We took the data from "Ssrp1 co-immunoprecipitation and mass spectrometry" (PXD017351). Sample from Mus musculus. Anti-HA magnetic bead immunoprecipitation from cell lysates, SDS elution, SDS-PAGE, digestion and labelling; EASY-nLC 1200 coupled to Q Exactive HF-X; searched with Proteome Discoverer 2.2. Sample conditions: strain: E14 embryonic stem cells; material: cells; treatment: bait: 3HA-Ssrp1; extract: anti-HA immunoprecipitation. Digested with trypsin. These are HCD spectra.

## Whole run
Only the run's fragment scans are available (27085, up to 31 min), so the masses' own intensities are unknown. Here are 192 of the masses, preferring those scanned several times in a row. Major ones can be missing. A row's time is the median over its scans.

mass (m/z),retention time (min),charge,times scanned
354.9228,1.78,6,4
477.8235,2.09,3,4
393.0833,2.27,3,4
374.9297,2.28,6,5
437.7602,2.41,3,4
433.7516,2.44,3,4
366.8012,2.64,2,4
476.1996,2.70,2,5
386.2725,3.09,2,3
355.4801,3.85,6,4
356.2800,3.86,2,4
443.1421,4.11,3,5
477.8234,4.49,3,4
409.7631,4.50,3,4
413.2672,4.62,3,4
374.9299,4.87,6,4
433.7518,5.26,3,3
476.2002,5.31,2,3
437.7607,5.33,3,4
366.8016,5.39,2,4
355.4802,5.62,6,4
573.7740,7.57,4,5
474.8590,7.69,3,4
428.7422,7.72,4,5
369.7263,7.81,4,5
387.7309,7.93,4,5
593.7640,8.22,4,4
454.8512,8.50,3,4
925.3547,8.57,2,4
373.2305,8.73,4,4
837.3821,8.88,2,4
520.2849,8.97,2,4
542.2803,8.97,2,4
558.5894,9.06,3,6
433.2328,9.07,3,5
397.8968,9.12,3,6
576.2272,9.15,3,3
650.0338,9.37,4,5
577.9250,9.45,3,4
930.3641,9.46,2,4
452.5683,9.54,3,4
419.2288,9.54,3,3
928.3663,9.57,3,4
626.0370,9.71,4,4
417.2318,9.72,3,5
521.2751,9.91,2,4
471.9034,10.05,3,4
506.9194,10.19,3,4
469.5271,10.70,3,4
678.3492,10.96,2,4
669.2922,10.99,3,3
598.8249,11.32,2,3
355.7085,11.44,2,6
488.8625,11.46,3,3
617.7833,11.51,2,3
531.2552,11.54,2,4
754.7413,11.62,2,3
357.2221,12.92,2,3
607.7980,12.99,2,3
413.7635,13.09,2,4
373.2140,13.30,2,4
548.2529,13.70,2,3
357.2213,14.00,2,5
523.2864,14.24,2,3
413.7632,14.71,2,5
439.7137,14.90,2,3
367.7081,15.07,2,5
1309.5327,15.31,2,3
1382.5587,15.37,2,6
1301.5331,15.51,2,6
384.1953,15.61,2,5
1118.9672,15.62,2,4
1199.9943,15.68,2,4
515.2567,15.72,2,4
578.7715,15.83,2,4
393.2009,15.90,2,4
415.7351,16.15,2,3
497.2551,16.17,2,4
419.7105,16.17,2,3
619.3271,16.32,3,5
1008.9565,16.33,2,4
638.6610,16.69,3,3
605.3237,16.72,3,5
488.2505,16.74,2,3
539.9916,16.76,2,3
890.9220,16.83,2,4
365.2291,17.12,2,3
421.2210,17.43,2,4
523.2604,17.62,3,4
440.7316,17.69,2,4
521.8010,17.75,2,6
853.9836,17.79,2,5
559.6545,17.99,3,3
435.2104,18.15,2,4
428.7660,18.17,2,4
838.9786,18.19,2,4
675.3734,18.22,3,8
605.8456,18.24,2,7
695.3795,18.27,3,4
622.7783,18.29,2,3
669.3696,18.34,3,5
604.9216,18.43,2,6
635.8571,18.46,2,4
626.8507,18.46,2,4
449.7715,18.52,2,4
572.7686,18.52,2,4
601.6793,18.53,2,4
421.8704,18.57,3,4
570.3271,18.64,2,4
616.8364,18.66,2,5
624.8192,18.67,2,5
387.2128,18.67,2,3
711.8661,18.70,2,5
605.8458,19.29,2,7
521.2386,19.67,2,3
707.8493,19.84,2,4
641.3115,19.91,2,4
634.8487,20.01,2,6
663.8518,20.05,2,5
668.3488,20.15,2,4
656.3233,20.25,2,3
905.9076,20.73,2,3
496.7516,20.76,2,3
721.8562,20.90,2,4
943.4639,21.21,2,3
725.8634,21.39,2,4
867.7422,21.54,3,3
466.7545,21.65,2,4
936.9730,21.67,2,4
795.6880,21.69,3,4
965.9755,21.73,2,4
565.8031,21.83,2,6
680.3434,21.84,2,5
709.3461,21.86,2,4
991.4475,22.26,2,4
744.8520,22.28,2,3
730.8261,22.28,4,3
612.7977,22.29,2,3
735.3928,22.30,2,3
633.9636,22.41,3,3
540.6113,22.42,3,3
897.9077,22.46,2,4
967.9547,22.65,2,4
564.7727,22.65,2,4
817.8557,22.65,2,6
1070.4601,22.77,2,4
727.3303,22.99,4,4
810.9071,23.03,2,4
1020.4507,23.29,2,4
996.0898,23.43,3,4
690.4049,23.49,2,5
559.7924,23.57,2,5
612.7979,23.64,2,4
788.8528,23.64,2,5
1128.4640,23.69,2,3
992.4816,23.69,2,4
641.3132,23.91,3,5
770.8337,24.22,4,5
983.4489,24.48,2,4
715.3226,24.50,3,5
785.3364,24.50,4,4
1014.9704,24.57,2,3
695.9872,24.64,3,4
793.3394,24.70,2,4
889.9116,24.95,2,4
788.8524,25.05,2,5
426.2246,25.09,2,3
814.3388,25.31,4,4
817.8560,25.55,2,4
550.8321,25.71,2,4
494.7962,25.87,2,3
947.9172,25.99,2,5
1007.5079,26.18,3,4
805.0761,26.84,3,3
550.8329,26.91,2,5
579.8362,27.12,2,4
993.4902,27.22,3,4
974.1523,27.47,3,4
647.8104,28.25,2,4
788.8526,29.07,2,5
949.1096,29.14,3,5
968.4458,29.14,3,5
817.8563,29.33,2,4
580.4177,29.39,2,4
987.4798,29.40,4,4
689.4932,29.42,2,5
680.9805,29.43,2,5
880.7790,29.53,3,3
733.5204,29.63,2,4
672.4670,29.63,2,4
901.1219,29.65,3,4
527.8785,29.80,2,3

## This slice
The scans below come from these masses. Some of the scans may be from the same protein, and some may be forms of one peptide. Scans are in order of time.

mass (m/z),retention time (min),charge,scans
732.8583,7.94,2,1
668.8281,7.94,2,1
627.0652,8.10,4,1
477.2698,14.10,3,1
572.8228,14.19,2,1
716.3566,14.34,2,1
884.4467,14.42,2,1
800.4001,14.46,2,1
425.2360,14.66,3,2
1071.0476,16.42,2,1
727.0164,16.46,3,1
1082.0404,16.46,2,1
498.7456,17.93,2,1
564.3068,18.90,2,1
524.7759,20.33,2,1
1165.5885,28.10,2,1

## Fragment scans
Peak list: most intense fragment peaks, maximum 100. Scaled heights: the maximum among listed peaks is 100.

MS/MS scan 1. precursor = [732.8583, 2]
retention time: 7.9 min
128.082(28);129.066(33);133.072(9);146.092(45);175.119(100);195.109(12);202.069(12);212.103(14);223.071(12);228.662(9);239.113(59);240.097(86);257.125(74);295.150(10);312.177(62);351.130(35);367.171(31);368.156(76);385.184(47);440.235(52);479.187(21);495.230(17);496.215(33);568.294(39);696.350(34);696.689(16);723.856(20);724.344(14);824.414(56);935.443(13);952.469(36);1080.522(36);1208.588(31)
Assigned peaks:
175.12	y1
312.18	y2
440.24	y3
568.29	y4
696.35	y5
824.41	y6
952.47	y7
1080.52	y8
1208.59	y9
257.13	b2
385.18	b3
295.15	y2-NH3
935.44	y7-NH3
239.11	b2-H2O
240.10	b2-NH3
367.17	b3-H2O
368.16	b3-NH3
495.23	b4-H2O
496.22	b4-NH3
723.86	parent-H2O 2+
724.34	parent-NH3 2+
Leading candidate: QQQQQQQQQHR - very strong

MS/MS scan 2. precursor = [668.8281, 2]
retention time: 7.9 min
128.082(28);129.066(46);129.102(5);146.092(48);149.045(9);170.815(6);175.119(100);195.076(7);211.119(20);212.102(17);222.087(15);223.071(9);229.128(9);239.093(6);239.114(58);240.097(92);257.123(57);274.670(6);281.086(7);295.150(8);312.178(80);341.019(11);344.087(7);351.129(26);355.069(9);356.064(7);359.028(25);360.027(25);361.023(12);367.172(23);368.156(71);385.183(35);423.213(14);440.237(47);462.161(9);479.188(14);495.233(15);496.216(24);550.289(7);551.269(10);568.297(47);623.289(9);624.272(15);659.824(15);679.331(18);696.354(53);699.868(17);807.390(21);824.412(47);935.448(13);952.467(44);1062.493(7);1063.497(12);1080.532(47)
Relative to scan 1, the neutral mass is about 128.06 Da lighter. Recurring here: that scan's y1, y2, y3, y4, y5, y6, y7 and y8.
Assigned peaks:
175.12	y1
312.18	y2
440.24	y3
568.30	y4
696.35	y5
824.41	y6
952.47	y7
1080.53	y8
257.12	b2
385.18	b3
295.15	y2-NH3
423.21	y3-NH3
550.29	y4-H2O
551.27	y4-NH3
679.33	y5-NH3
807.39	y6-NH3
935.45	y7-NH3
1063.50	y8-NH3
239.11	b2-H2O
240.10	b2-NH3
367.17	b3-H2O
368.16	b3-NH3
495.23	b4-H2O
496.22	b4-NH3
623.29	b5-H2O
624.27	b5-NH3
229.13	a2
659.82	parent-H2O 2+
Leading candidate: QQQQQQQQHR - very strong

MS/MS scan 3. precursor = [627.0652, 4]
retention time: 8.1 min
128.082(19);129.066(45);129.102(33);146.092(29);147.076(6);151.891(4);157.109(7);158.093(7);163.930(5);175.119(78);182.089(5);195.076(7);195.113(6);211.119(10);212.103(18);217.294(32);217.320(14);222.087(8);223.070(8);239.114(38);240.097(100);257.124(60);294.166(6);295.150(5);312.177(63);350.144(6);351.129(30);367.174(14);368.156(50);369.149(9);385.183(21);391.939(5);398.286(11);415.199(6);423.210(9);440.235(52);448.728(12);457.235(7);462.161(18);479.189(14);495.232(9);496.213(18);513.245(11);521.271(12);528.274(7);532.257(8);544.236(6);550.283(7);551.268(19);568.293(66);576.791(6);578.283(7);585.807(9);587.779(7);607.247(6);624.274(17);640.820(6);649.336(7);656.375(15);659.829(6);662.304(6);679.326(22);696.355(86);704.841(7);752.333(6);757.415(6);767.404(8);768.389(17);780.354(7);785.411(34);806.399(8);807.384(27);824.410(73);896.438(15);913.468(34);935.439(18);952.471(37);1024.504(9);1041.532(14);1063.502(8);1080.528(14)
Relative to scan 1, this peptide measures about 1040.53 Da heavier. The peaks in common include that scan's y1, y2, y3, y4, y5, y6, y7 and y8.
Assigned peaks:
175.12	y1
312.18	y2
440.24	y3
568.29	y4
696.36	y5
824.41	y6
952.47	y7
1080.53	y8
398.29	b3
656.38	b5
785.41	b6
913.47	b7
457.24	b7 2+
1041.53	b8
521.27	b8 2+
649.34	b10 2+
157.11	y1-H2O
158.09	y1-NH3
294.17	y2-H2O
295.15	y2-NH3
423.21	y3-NH3
550.28	y4-H2O
551.27	y4-NH3
679.33	y5-NH3
807.38	y6-NH3
935.44	y7-NH3
1063.50	y8-NH3
532.26	y8-NH3 2+
767.40	b6-H2O
768.39	b6-NH3
896.44	b7-NH3
448.73	b7-NH3 2+
1024.50	b8-NH3
576.79	b9-NH3 2+
640.82	b10-NH3 2+
704.84	b11-NH3 2+
757.42	a6
257.12	internal QQ
385.18	internal QQQ
513.25	internal QQQQ
528.27	internal LREE
544.24	internal REEE
Leading candidate: KLREEEQQQQQQQQQQQHR - very strong

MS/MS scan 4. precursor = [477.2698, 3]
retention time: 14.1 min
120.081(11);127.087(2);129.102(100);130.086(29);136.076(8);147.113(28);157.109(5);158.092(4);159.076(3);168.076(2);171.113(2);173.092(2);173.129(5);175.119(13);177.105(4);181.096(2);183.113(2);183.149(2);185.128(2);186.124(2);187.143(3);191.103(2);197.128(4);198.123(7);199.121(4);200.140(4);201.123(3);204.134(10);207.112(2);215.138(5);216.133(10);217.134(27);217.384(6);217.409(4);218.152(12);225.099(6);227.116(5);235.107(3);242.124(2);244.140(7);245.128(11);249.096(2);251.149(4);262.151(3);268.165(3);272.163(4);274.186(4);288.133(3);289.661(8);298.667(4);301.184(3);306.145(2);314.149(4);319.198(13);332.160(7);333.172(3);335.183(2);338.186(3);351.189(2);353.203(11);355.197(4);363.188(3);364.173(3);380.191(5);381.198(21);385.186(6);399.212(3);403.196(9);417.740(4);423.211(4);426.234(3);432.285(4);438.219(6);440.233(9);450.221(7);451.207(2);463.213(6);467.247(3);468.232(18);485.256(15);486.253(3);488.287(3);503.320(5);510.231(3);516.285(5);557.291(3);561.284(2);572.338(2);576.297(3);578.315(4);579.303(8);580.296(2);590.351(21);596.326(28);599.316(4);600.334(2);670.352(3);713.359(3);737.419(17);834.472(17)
Assigned peaks:
147.11	y1
218.15	y2
319.20	y3
432.29	y4
503.32	y5
590.35	y6
737.42	y7
834.47	y8
417.74	y8 2+
244.14	b2
381.20	b3
191.10	b3 2+
468.23	b4
596.33	b5
298.67	b5 2+
129.10	y1-H2O
130.09	y1-NH3
200.14	y2-H2O
201.12	y2-NH3
301.18	y3-H2O
572.34	y6-H2O
227.12	b2-NH3
363.19	b3-H2O
364.17	b3-NH3
450.22	b4-H2O
451.21	b4-NH3
578.32	b5-H2O
579.30	b5-NH3
289.66	b5-H2O 2+
338.19	b6-H2O 2+
353.20	a3
440.23	a4
159.08	internal SA
173.09	internal TA
185.13	internal AL
187.14	internal LT-CO
197.13	internal LT-H2O
198.12	internal SK-H2O
207.11	internal FS-CO
215.14	internal LT
216.13	internal SK
217.13	internal PF-CO
225.10	internal SH
235.11	internal FS
245.13	internal PF
288.13	internal FSA-H2O
306.15	internal FSA
314.15	internal PFS-H2O
332.16	internal PFS
403.20	internal PFSA
516.29	internal PFSAL
120.08	F immonium
Leading candidate: RSHSKPFSALTAK - very strong

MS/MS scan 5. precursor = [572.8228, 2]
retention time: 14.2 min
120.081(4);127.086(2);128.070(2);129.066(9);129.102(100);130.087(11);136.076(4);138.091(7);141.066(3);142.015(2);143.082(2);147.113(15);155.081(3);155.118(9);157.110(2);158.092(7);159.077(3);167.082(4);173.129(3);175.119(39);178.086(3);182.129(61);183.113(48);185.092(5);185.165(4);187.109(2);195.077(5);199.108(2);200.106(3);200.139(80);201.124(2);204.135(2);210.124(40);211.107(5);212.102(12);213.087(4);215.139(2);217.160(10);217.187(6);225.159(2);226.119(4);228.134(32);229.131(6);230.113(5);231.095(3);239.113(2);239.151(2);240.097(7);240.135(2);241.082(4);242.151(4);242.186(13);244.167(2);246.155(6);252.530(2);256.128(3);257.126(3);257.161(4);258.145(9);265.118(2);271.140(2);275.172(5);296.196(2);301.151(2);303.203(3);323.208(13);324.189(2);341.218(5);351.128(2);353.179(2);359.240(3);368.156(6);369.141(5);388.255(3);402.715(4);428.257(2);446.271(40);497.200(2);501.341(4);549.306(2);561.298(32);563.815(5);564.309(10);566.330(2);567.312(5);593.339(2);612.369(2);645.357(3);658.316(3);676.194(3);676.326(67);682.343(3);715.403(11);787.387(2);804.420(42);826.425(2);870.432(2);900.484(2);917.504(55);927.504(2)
Assigned peaks:
175.12	y1
246.16	y2
359.24	y3
446.27	y4
561.30	y5
676.33	y6
804.42	y7
402.72	y7 2+
917.50	y8
228.13	b2
341.22	b3
157.11	y1-H2O
158.09	y1-NH3
229.13	y2-NH3
428.26	y4-H2O
658.32	y6-H2O
787.39	y7-NH3
900.48	y8-NH3
210.12	b2-H2O
211.11	b2-NH3
323.21	b3-H2O
324.19	b3-NH3
566.33	b5-H2O
567.31	b5-NH3
682.34	b6-NH3
200.14	a2
563.82	parent-H2O 2+
564.31	parent-NH3 2+
173.13	internal SL-CO
183.11	internal SL-H2O
201.12	internal SL
242.19	internal LK
Leading candidate: QVLKDDSLAR - very strong

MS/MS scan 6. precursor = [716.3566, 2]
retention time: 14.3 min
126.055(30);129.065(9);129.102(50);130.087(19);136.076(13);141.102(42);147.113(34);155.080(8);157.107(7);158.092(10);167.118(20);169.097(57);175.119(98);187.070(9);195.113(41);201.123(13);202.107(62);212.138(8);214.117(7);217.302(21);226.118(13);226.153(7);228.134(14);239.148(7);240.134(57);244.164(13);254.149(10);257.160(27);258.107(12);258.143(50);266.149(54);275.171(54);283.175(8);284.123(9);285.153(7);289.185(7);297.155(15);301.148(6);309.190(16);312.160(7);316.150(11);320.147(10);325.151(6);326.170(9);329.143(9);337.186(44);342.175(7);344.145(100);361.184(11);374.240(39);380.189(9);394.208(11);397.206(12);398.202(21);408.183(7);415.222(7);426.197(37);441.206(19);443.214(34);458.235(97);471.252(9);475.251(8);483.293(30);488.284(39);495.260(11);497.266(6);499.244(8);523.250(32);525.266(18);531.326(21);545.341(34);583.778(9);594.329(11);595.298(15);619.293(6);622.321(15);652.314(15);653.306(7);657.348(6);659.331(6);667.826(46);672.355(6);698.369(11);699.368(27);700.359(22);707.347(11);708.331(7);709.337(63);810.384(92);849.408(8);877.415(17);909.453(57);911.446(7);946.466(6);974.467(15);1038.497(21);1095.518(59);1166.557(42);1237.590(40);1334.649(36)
Assigned peaks:
175.12	y1
361.18	y3
458.24	y4
595.30	y5
652.31	y6
709.34	y7
810.38	y8
909.45	y9
1038.50	y10
1095.52	y11
1166.56	y12
583.78	y12 2+
1237.59	y13
619.29	y13 2+
1334.65	y14
667.83	y14 2+
195.11	b2
266.15	b3
337.19	b4
394.21	b5
523.25	b6
622.32	b7
974.47	b11
157.11	y1-H2O
158.09	y1-NH3
441.21	y4-NH3
167.12	a2
309.19	a4
707.35	parent-H2O 2+
129.07	internal AG
141.10	internal PA-CO
155.08	internal PG
169.10	internal PA
187.07	internal GE
201.12	internal VT
240.13	internal PAA
258.11	internal AGE
258.14	internal VTG
284.12	internal PGE
297.16	internal PAAG
329.14	internal AAGE
426.20	internal PAAGE
525.27	internal PAAGEV
Leading candidate: PPAAGEVTGGHPGER - very strong

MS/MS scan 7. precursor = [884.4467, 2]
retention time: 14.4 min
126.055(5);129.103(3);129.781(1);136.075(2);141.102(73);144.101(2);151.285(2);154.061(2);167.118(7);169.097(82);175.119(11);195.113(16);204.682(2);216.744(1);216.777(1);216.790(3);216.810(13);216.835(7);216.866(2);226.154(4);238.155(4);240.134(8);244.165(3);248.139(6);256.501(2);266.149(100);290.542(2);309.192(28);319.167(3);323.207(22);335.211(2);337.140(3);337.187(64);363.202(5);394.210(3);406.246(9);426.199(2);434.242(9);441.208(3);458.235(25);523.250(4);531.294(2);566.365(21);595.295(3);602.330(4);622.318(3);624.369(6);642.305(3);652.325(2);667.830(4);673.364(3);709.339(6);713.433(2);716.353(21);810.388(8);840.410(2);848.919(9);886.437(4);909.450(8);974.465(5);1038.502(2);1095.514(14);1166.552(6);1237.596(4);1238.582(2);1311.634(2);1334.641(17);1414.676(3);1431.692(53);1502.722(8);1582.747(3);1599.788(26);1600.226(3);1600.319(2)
Against scan 6, the neutral mass is about 336.18 Da heavier. Recurring here: scan 6's y8, y9, y10, y11, y12, y13, y14 and y14 2+. Moved by the same mass: that scan's b2 to 531.29 (b6 here), b3 to 602.33 (b7 here), b4 to 673.36 (b8 here).
Assigned peaks:
175.12	y1
458.24	y4
595.30	y5
652.33	y6
709.34	y7
810.39	y8
909.45	y9
1038.50	y10
1095.51	y11
1166.55	y12
1237.60	y13
1334.64	y14
667.83	y14 2+
1431.69	y15
716.35	y15 2+
1502.72	y16
1599.79	y17
848.92	y18 2+
169.10	b2
266.15	b3
337.19	b4
434.24	b5
531.29	b6
602.33	b7
673.36	b8
441.21	y4-NH3
1414.68	y15-NH3
1582.75	y17-NH3
840.41	y18-NH3 2+
248.14	b3-H2O
141.10	a2
238.16	a3
309.19	a4
406.25	a5
167.12	internal PP-CO
195.11	internal PP
240.13	internal PAA
363.20	internal PPAP
394.21	internal PPAAG
426.20	internal PAAGE
523.25	internal PPAAGE
Leading candidate: APPAPPAAGEVTGGHPGER - very strong

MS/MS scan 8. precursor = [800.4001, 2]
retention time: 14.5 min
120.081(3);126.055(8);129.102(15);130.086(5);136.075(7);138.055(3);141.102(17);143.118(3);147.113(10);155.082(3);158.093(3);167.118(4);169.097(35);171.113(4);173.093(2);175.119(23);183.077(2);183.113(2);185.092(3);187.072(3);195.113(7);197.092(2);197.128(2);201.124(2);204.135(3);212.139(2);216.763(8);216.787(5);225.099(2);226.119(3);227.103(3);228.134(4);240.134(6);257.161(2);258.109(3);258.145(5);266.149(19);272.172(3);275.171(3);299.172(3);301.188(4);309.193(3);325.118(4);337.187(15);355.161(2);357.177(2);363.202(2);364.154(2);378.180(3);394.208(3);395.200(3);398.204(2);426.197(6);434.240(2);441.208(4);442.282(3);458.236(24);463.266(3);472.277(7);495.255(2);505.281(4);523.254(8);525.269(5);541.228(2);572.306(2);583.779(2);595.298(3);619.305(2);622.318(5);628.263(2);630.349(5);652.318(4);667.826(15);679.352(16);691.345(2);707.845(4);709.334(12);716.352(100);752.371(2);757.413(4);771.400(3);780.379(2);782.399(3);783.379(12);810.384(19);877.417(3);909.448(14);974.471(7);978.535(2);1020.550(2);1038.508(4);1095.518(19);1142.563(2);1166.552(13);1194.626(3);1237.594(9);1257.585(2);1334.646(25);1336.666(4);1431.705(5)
Relative to scan 6, the neutral mass is about 168.09 Da heavier. Recurring here: that scan's y10, y11, y12, y12 2+, y13, y13 2+, y14 and y14 2+. Moved by the same mass: that scan's b2 to 363.20 (b4 here), b3 to 434.24 (b5 here), b4 to 505.28 (b6 here), b6 to 691.35 (b8 here), b11 to 1142.56 (b13 here).
Assigned peaks:
175.12	y1
458.24	y4
595.30	y5
652.32	y6
709.33	y7
810.38	y8
909.45	y9
1038.51	y10
1095.52	y11
1166.55	y12
583.78	y12 2+
1237.59	y13
619.31	y13 2+
1334.65	y14
667.83	y14 2+
1431.71	y15
716.35	y15 2+
169.10	b2
266.15	b3
363.20	b4
434.24	b5
505.28	b6
691.35	b8
1142.56	b13
158.09	y1-NH3
441.21	y4-NH3
707.85	y15-NH3 2+
141.10	a2
155.08	internal PG
167.12	internal PP-CO
183.11	internal VT-H2O
187.07	internal GE
195.11	internal PP
201.12	internal VT
240.13	internal PAA
258.11	internal AGE
258.15	internal VTG
337.19	internal APPA
357.18	internal AGEV
394.21	internal PPAAG
426.20	internal PAAGE
523.25	internal PPAAGE
525.27	internal PAAGEV
Leading candidate: PAPPAAGEVTGGHPGER - very strong

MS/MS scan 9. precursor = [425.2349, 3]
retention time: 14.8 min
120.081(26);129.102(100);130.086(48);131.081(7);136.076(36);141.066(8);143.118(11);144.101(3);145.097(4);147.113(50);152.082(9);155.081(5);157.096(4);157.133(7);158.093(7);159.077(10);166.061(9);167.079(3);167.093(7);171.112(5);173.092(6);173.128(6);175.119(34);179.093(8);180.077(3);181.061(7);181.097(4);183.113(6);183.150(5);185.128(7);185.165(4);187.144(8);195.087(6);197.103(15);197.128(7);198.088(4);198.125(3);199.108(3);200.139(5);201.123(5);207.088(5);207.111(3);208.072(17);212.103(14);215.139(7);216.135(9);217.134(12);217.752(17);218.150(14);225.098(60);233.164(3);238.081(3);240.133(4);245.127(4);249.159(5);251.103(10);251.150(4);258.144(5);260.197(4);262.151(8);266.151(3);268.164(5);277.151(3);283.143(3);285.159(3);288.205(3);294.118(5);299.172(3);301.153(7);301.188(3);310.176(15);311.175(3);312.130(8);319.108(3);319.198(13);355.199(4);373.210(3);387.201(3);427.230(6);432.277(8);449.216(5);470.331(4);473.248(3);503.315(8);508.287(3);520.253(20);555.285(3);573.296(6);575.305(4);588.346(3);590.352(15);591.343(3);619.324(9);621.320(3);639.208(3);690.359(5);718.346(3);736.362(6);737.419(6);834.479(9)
Relative to scan 4, the neutral mass is about 156.10 Da lighter. Shared peaks include that scan's y1, y2, y3, y4, y5, y6, y7 and y8. Shifted by that mass: that scan's b3 to 225.10 (b2 here), b4 to 312.13 (b3 here).
Assigned peaks:
147.11	y1
218.15	y2
319.20	y3
432.28	y4
503.32	y5
590.35	y6
737.42	y7
834.48	y8
225.10	b2
312.13	b3
129.10	y1-H2O
130.09	y1-NH3
200.14	y2-H2O
201.12	y2-NH3
301.19	y3-H2O
207.09	b2-H2O
294.12	b3-H2O
212.10	b4-NH3 2+
520.25	b5-NH3
555.29	b11-H2O 2+
197.10	a2
373.21	internal SALT
120.08	F immonium
Leading candidate: SHSKPFSALTAK - very strong

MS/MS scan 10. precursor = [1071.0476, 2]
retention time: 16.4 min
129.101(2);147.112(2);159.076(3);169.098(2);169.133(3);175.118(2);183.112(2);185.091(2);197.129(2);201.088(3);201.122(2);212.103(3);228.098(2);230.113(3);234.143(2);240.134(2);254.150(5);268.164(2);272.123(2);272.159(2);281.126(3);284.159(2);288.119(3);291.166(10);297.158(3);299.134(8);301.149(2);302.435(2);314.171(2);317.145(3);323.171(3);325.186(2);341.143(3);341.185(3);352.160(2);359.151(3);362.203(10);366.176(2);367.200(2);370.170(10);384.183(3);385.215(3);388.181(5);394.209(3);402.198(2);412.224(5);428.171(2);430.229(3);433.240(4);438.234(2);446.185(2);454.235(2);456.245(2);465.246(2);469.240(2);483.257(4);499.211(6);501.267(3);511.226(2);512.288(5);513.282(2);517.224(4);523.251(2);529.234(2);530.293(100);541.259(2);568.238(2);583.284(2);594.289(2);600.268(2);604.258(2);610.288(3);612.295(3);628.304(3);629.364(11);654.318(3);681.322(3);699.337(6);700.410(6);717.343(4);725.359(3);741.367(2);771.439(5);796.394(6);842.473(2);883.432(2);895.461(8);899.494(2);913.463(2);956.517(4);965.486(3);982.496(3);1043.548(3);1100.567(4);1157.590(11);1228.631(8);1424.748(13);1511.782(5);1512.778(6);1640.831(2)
Assigned peaks:
147.11	y1
234.14	y2
291.17	y3
362.20	y4
433.24	y5
530.29	y6
629.36	y7
771.44	y9
842.47	y10
899.49	y11
956.52	y12
1043.55	y13
1100.57	y14
1157.59	y15
1228.63	y16
1424.75	y18
1511.78	y19
1640.83	y20
201.12	b2
272.16	b3
430.23	b5
501.27	b6
717.34	b8
913.46	b10
129.10	y1-H2O
512.29	y6-H2O
883.43	y22-NH3 2+
183.11	b2-H2O
254.15	b3-H2O
341.19	b4-H2O
412.22	b5-H2O
483.26	b6-H2O
612.30	b7-H2O
699.34	b8-H2O
796.39	b9-H2O
895.46	b10-H2O
159.08	internal SA
169.10	internal PA
169.13	internal PV-CO
185.09	internal SP
197.13	internal PV
201.09	internal AE
212.10	internal ASA-H2O
230.11	internal ASA
240.13	internal PAA
268.16	internal PVA
272.12	internal AAE
284.16	internal SPV
288.12	internal AES
297.16	internal PAAG
301.15	internal ASAA
317.15	internal SASA
325.19	internal PVAG
469.24	internal PVAGGS
1512.78	y19 M+1
Leading candidate: LSASAAESPVAGGSGGAAAVPAAGSK - very strong

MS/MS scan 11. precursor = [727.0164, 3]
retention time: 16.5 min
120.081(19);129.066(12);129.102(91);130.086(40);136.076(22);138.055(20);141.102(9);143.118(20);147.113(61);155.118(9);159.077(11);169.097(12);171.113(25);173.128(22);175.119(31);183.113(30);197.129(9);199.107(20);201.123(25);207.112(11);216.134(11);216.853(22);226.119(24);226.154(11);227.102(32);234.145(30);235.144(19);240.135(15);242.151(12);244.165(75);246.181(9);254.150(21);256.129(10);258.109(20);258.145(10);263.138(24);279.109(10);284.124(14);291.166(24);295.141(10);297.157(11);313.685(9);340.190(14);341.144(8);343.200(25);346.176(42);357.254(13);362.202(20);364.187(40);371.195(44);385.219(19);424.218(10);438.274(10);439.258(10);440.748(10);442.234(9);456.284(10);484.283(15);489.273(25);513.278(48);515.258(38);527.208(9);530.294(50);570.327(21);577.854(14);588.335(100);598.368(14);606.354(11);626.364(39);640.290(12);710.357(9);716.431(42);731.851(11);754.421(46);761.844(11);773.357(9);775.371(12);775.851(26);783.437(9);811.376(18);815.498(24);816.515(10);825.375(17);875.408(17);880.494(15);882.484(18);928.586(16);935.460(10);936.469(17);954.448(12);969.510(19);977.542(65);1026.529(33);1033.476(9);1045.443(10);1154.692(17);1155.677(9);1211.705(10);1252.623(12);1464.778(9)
Assigned peaks: nothing assigned
Leading candidate: not identified

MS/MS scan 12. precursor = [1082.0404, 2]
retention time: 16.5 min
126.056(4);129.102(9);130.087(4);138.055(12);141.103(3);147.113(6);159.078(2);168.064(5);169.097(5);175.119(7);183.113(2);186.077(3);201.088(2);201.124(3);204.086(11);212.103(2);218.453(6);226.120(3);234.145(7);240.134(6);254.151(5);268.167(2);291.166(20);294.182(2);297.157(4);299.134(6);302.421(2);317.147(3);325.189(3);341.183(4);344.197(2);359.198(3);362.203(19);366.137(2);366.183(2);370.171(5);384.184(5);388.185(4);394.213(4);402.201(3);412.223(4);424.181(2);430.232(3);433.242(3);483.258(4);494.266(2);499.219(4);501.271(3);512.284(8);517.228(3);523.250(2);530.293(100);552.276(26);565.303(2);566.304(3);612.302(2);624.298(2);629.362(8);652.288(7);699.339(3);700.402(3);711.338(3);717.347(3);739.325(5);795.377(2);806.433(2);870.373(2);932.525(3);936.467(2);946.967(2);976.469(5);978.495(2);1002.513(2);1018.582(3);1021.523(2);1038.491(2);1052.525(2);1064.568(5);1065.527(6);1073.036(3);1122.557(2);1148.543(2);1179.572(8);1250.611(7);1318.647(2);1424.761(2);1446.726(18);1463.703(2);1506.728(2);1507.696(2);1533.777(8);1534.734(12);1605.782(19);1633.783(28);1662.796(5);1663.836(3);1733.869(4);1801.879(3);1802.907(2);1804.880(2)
Assigned peaks: nothing assigned
Leading candidate: unassigned

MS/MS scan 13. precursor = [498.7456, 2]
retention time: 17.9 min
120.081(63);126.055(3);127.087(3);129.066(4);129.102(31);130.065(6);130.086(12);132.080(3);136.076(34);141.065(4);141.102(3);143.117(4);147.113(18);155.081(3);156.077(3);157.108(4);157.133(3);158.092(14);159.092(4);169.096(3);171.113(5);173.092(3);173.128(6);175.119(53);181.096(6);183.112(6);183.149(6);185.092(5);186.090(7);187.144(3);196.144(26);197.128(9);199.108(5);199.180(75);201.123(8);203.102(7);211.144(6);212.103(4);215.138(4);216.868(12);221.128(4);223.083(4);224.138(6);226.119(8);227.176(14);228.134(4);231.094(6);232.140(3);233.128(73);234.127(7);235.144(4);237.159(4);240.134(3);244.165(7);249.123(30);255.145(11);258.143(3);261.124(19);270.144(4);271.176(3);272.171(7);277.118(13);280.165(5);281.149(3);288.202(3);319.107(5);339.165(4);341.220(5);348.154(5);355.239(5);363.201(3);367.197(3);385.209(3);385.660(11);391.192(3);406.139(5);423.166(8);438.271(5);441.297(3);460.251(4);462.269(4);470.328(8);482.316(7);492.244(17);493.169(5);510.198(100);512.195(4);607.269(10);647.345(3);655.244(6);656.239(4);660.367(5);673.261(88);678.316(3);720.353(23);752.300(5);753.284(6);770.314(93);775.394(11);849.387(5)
Assigned peaks:
175.12	y1
423.17	y3
510.20	y4
673.26	y5
770.31	y6
385.66	y6 2+
227.18	b2
157.11	y1-H2O
158.09	y1-NH3
319.11	y2-NH3
406.14	y3-NH3
493.17	y4-NH3
655.24	y5-H2O
656.24	y5-NH3
752.30	y6-H2O
753.28	y6-NH3
199.18	a2
183.15	internal LP-CO
211.14	internal LP
233.13	internal PY-CO
261.12	internal PY
348.15	internal PYS
136.08	Y immonium
Leading candidate: LLPYSSC[+58.0055]R - strong

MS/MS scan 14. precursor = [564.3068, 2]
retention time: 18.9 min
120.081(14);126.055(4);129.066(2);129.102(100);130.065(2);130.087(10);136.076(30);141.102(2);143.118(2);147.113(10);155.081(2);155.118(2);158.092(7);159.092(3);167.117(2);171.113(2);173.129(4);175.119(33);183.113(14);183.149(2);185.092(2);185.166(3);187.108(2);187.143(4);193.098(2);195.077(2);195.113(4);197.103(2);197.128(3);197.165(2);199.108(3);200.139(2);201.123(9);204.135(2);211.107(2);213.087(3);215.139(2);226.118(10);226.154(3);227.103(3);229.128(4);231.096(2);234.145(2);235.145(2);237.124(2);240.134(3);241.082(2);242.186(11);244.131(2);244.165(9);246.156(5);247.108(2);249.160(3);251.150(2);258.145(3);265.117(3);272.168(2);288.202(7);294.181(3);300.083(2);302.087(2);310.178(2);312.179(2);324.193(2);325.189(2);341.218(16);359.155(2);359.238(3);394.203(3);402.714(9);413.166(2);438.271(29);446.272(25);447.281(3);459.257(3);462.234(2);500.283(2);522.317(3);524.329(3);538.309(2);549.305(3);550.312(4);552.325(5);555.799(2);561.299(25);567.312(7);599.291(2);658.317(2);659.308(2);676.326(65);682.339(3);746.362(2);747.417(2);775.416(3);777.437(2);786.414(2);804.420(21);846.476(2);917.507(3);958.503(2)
Compared with scan 5, this peptide measures about 17.03 Da lighter. Shared peaks include scan 5's y2, y3, y4, y5, y6, y7, y7 2+ and y8. Shifted by that mass: scan 5's b2 to 211.11, b3 to 324.19.
Assigned peaks:
175.12	y1
246.16	y2
359.24	y3
446.27	y4
561.30	y5
676.33	y6
804.42	y7
402.71	y7 2+
917.51	y8
459.26	y8 2+
211.11	b2
324.19	b3
567.31	b5
682.34	b6
158.09	y1-NH3
229.13	y2-NH3
658.32	y6-H2O
786.41	y7-H2O
394.20	y7-NH3 2+
193.10	b2-H2O
549.31	b5-H2O
183.11	a2
359.16	internal KDD
Leading candidate: (pyro)-QVLKDDSLAR - very strong

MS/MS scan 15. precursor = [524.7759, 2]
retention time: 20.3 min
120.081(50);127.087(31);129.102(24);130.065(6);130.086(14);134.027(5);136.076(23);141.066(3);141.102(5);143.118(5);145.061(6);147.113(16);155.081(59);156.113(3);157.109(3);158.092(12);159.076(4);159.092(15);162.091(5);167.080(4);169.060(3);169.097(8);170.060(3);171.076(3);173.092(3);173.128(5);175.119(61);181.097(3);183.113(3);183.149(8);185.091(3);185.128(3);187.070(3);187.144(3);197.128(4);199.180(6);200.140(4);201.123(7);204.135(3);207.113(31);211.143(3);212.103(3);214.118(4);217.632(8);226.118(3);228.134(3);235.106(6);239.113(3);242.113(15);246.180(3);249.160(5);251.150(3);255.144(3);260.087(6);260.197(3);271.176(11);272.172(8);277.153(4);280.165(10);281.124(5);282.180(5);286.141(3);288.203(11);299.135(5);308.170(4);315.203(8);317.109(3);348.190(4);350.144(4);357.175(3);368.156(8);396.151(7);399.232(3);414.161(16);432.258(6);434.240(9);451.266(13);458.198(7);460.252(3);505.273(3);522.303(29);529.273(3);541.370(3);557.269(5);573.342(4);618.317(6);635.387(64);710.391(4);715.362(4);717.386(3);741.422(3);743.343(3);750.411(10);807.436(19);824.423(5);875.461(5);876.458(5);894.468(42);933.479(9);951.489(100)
Assigned peaks:
175.12	y1
288.20	y2
451.27	y3
522.30	y4
635.39	y5
750.41	y6
807.44	y7
894.47	y8
951.49	y9
155.08	b2
242.11	b3
299.14	b4
414.16	b5
157.11	y1-H2O
158.09	y1-NH3
271.18	y2-NH3
434.24	y3-NH3
505.27	y4-NH3
876.46	y8-H2O
933.48	y9-H2O
281.12	b4-H2O
396.15	b5-H2O
127.09	a2
214.12	a3
145.06	internal GS
185.13	internal LA
207.11	internal AY-CO
235.11	internal AY
249.16	internal YL-CO
260.09	internal SGD
277.15	internal YL
286.14	internal GDL
317.11	internal GSGD
348.19	internal LAY
357.18	internal GDLA
136.08	Y immonium
Leading candidate: PGSGDLAYLR - very strong

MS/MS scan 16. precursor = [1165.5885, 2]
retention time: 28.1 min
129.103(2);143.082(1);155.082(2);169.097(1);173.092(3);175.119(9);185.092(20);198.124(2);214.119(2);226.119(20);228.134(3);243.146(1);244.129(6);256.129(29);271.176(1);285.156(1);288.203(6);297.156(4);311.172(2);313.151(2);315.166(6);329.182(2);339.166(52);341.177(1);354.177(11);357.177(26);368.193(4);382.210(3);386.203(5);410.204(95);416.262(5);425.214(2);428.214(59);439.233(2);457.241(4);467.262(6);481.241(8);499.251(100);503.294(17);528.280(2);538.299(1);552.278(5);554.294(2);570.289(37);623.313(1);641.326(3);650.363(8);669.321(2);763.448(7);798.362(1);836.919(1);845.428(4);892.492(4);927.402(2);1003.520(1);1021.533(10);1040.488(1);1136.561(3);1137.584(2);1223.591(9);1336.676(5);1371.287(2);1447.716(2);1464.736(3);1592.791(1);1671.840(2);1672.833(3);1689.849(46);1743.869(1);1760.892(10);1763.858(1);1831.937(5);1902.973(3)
Assigned peaks:
175.12	y1
288.20	y2
416.26	y3
503.29	y4
650.36	y5
763.45	y6
892.49	y7
1021.53	y8
1136.56	y9
1223.59	y10
1336.68	y11
1464.74	y12
1592.79	y13
1689.85	y14
845.43	y14 2+
1760.89	y15
1902.97	y17
185.09	b2
256.13	b3
357.18	b4
428.21	b5
499.25	b6
570.29	b7
641.33	b8
271.18	y2-NH3
1003.52	y8-H2O
1447.72	y12-NH3
1671.84	y14-H2O
1672.83	y14-NH3
836.92	y14-NH3 2+
1743.87	y15-NH3
339.17	b4-H2O
410.20	b5-H2O
481.24	b6-H2O
552.28	b7-H2O
623.31	b8-H2O
228.13	a3
329.18	a4
143.08	internal AA
155.08	internal AT-H2O
169.10	internal AP
173.09	internal AT
198.12	internal PQ-CO
214.12	internal AAA
226.12	internal PQ
244.13	internal AAT
285.16	internal AAAA
297.16	internal APQ
311.17	internal AAAP
315.17	internal AATA
354.18	internal PQQ
368.19	internal AAPQ
425.21	internal APQQ
457.24	internal QQLS
467.26	internal PQQL
554.29	internal PQQLS
669.32	internal PQQLSD
Leading candidate: (ac)-AAATAAAAPQQLSDEELFSQLR - very strong

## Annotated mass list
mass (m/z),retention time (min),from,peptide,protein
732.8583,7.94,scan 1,QQQQQQQQQHR,Lemd3 (or a close relative)
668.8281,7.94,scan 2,QQQQQQQQHR,Lemd3 (or a close relative)
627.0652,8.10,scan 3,KLREEEQQQQQQQQQQQHR,Lemd3
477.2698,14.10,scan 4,RSHSKPFSALTAK,Lemd3
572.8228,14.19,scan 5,QVLKDDSLAR,Lemd3
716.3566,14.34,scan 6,PPAAGEVTGGHPGER,Lemd3
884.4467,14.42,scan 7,APPAPPAAGEVTGGHPGER,Lemd3
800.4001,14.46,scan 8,PAPPAAGEVTGGHPGER,Lemd3
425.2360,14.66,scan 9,SHSKPFSALTAK,Lemd3
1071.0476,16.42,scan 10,LSASAAESPVAGGSGGAAAVPAAGSK,Lemd3
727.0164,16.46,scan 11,unknown,-
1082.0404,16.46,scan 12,unknown,-
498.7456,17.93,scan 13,LLPYSSC[+58.0055]R,Lemd3
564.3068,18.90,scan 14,(pyro)-QVLKDDSLAR,Lemd3
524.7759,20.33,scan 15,PGSGDLAYLR,Lemd3
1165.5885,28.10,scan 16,(ac)-AAATAAAAPQQLSDEELFSQLR,Lemd3

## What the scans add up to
- Scans 1, 2, 3, 4, 5, 6, 7, 8, 9, 10, 13, 14, 15 and 16: 13 peptides of Inner nuclear membrane protein Man1 (Lemd3, Q9WU40). These scans cover residues 2-23, 46-64, 88-97, 105-130, 172-190, 250-257, 281-290 and 295-307 of its 921 residues. 2 of the peptides could also come from a close relative.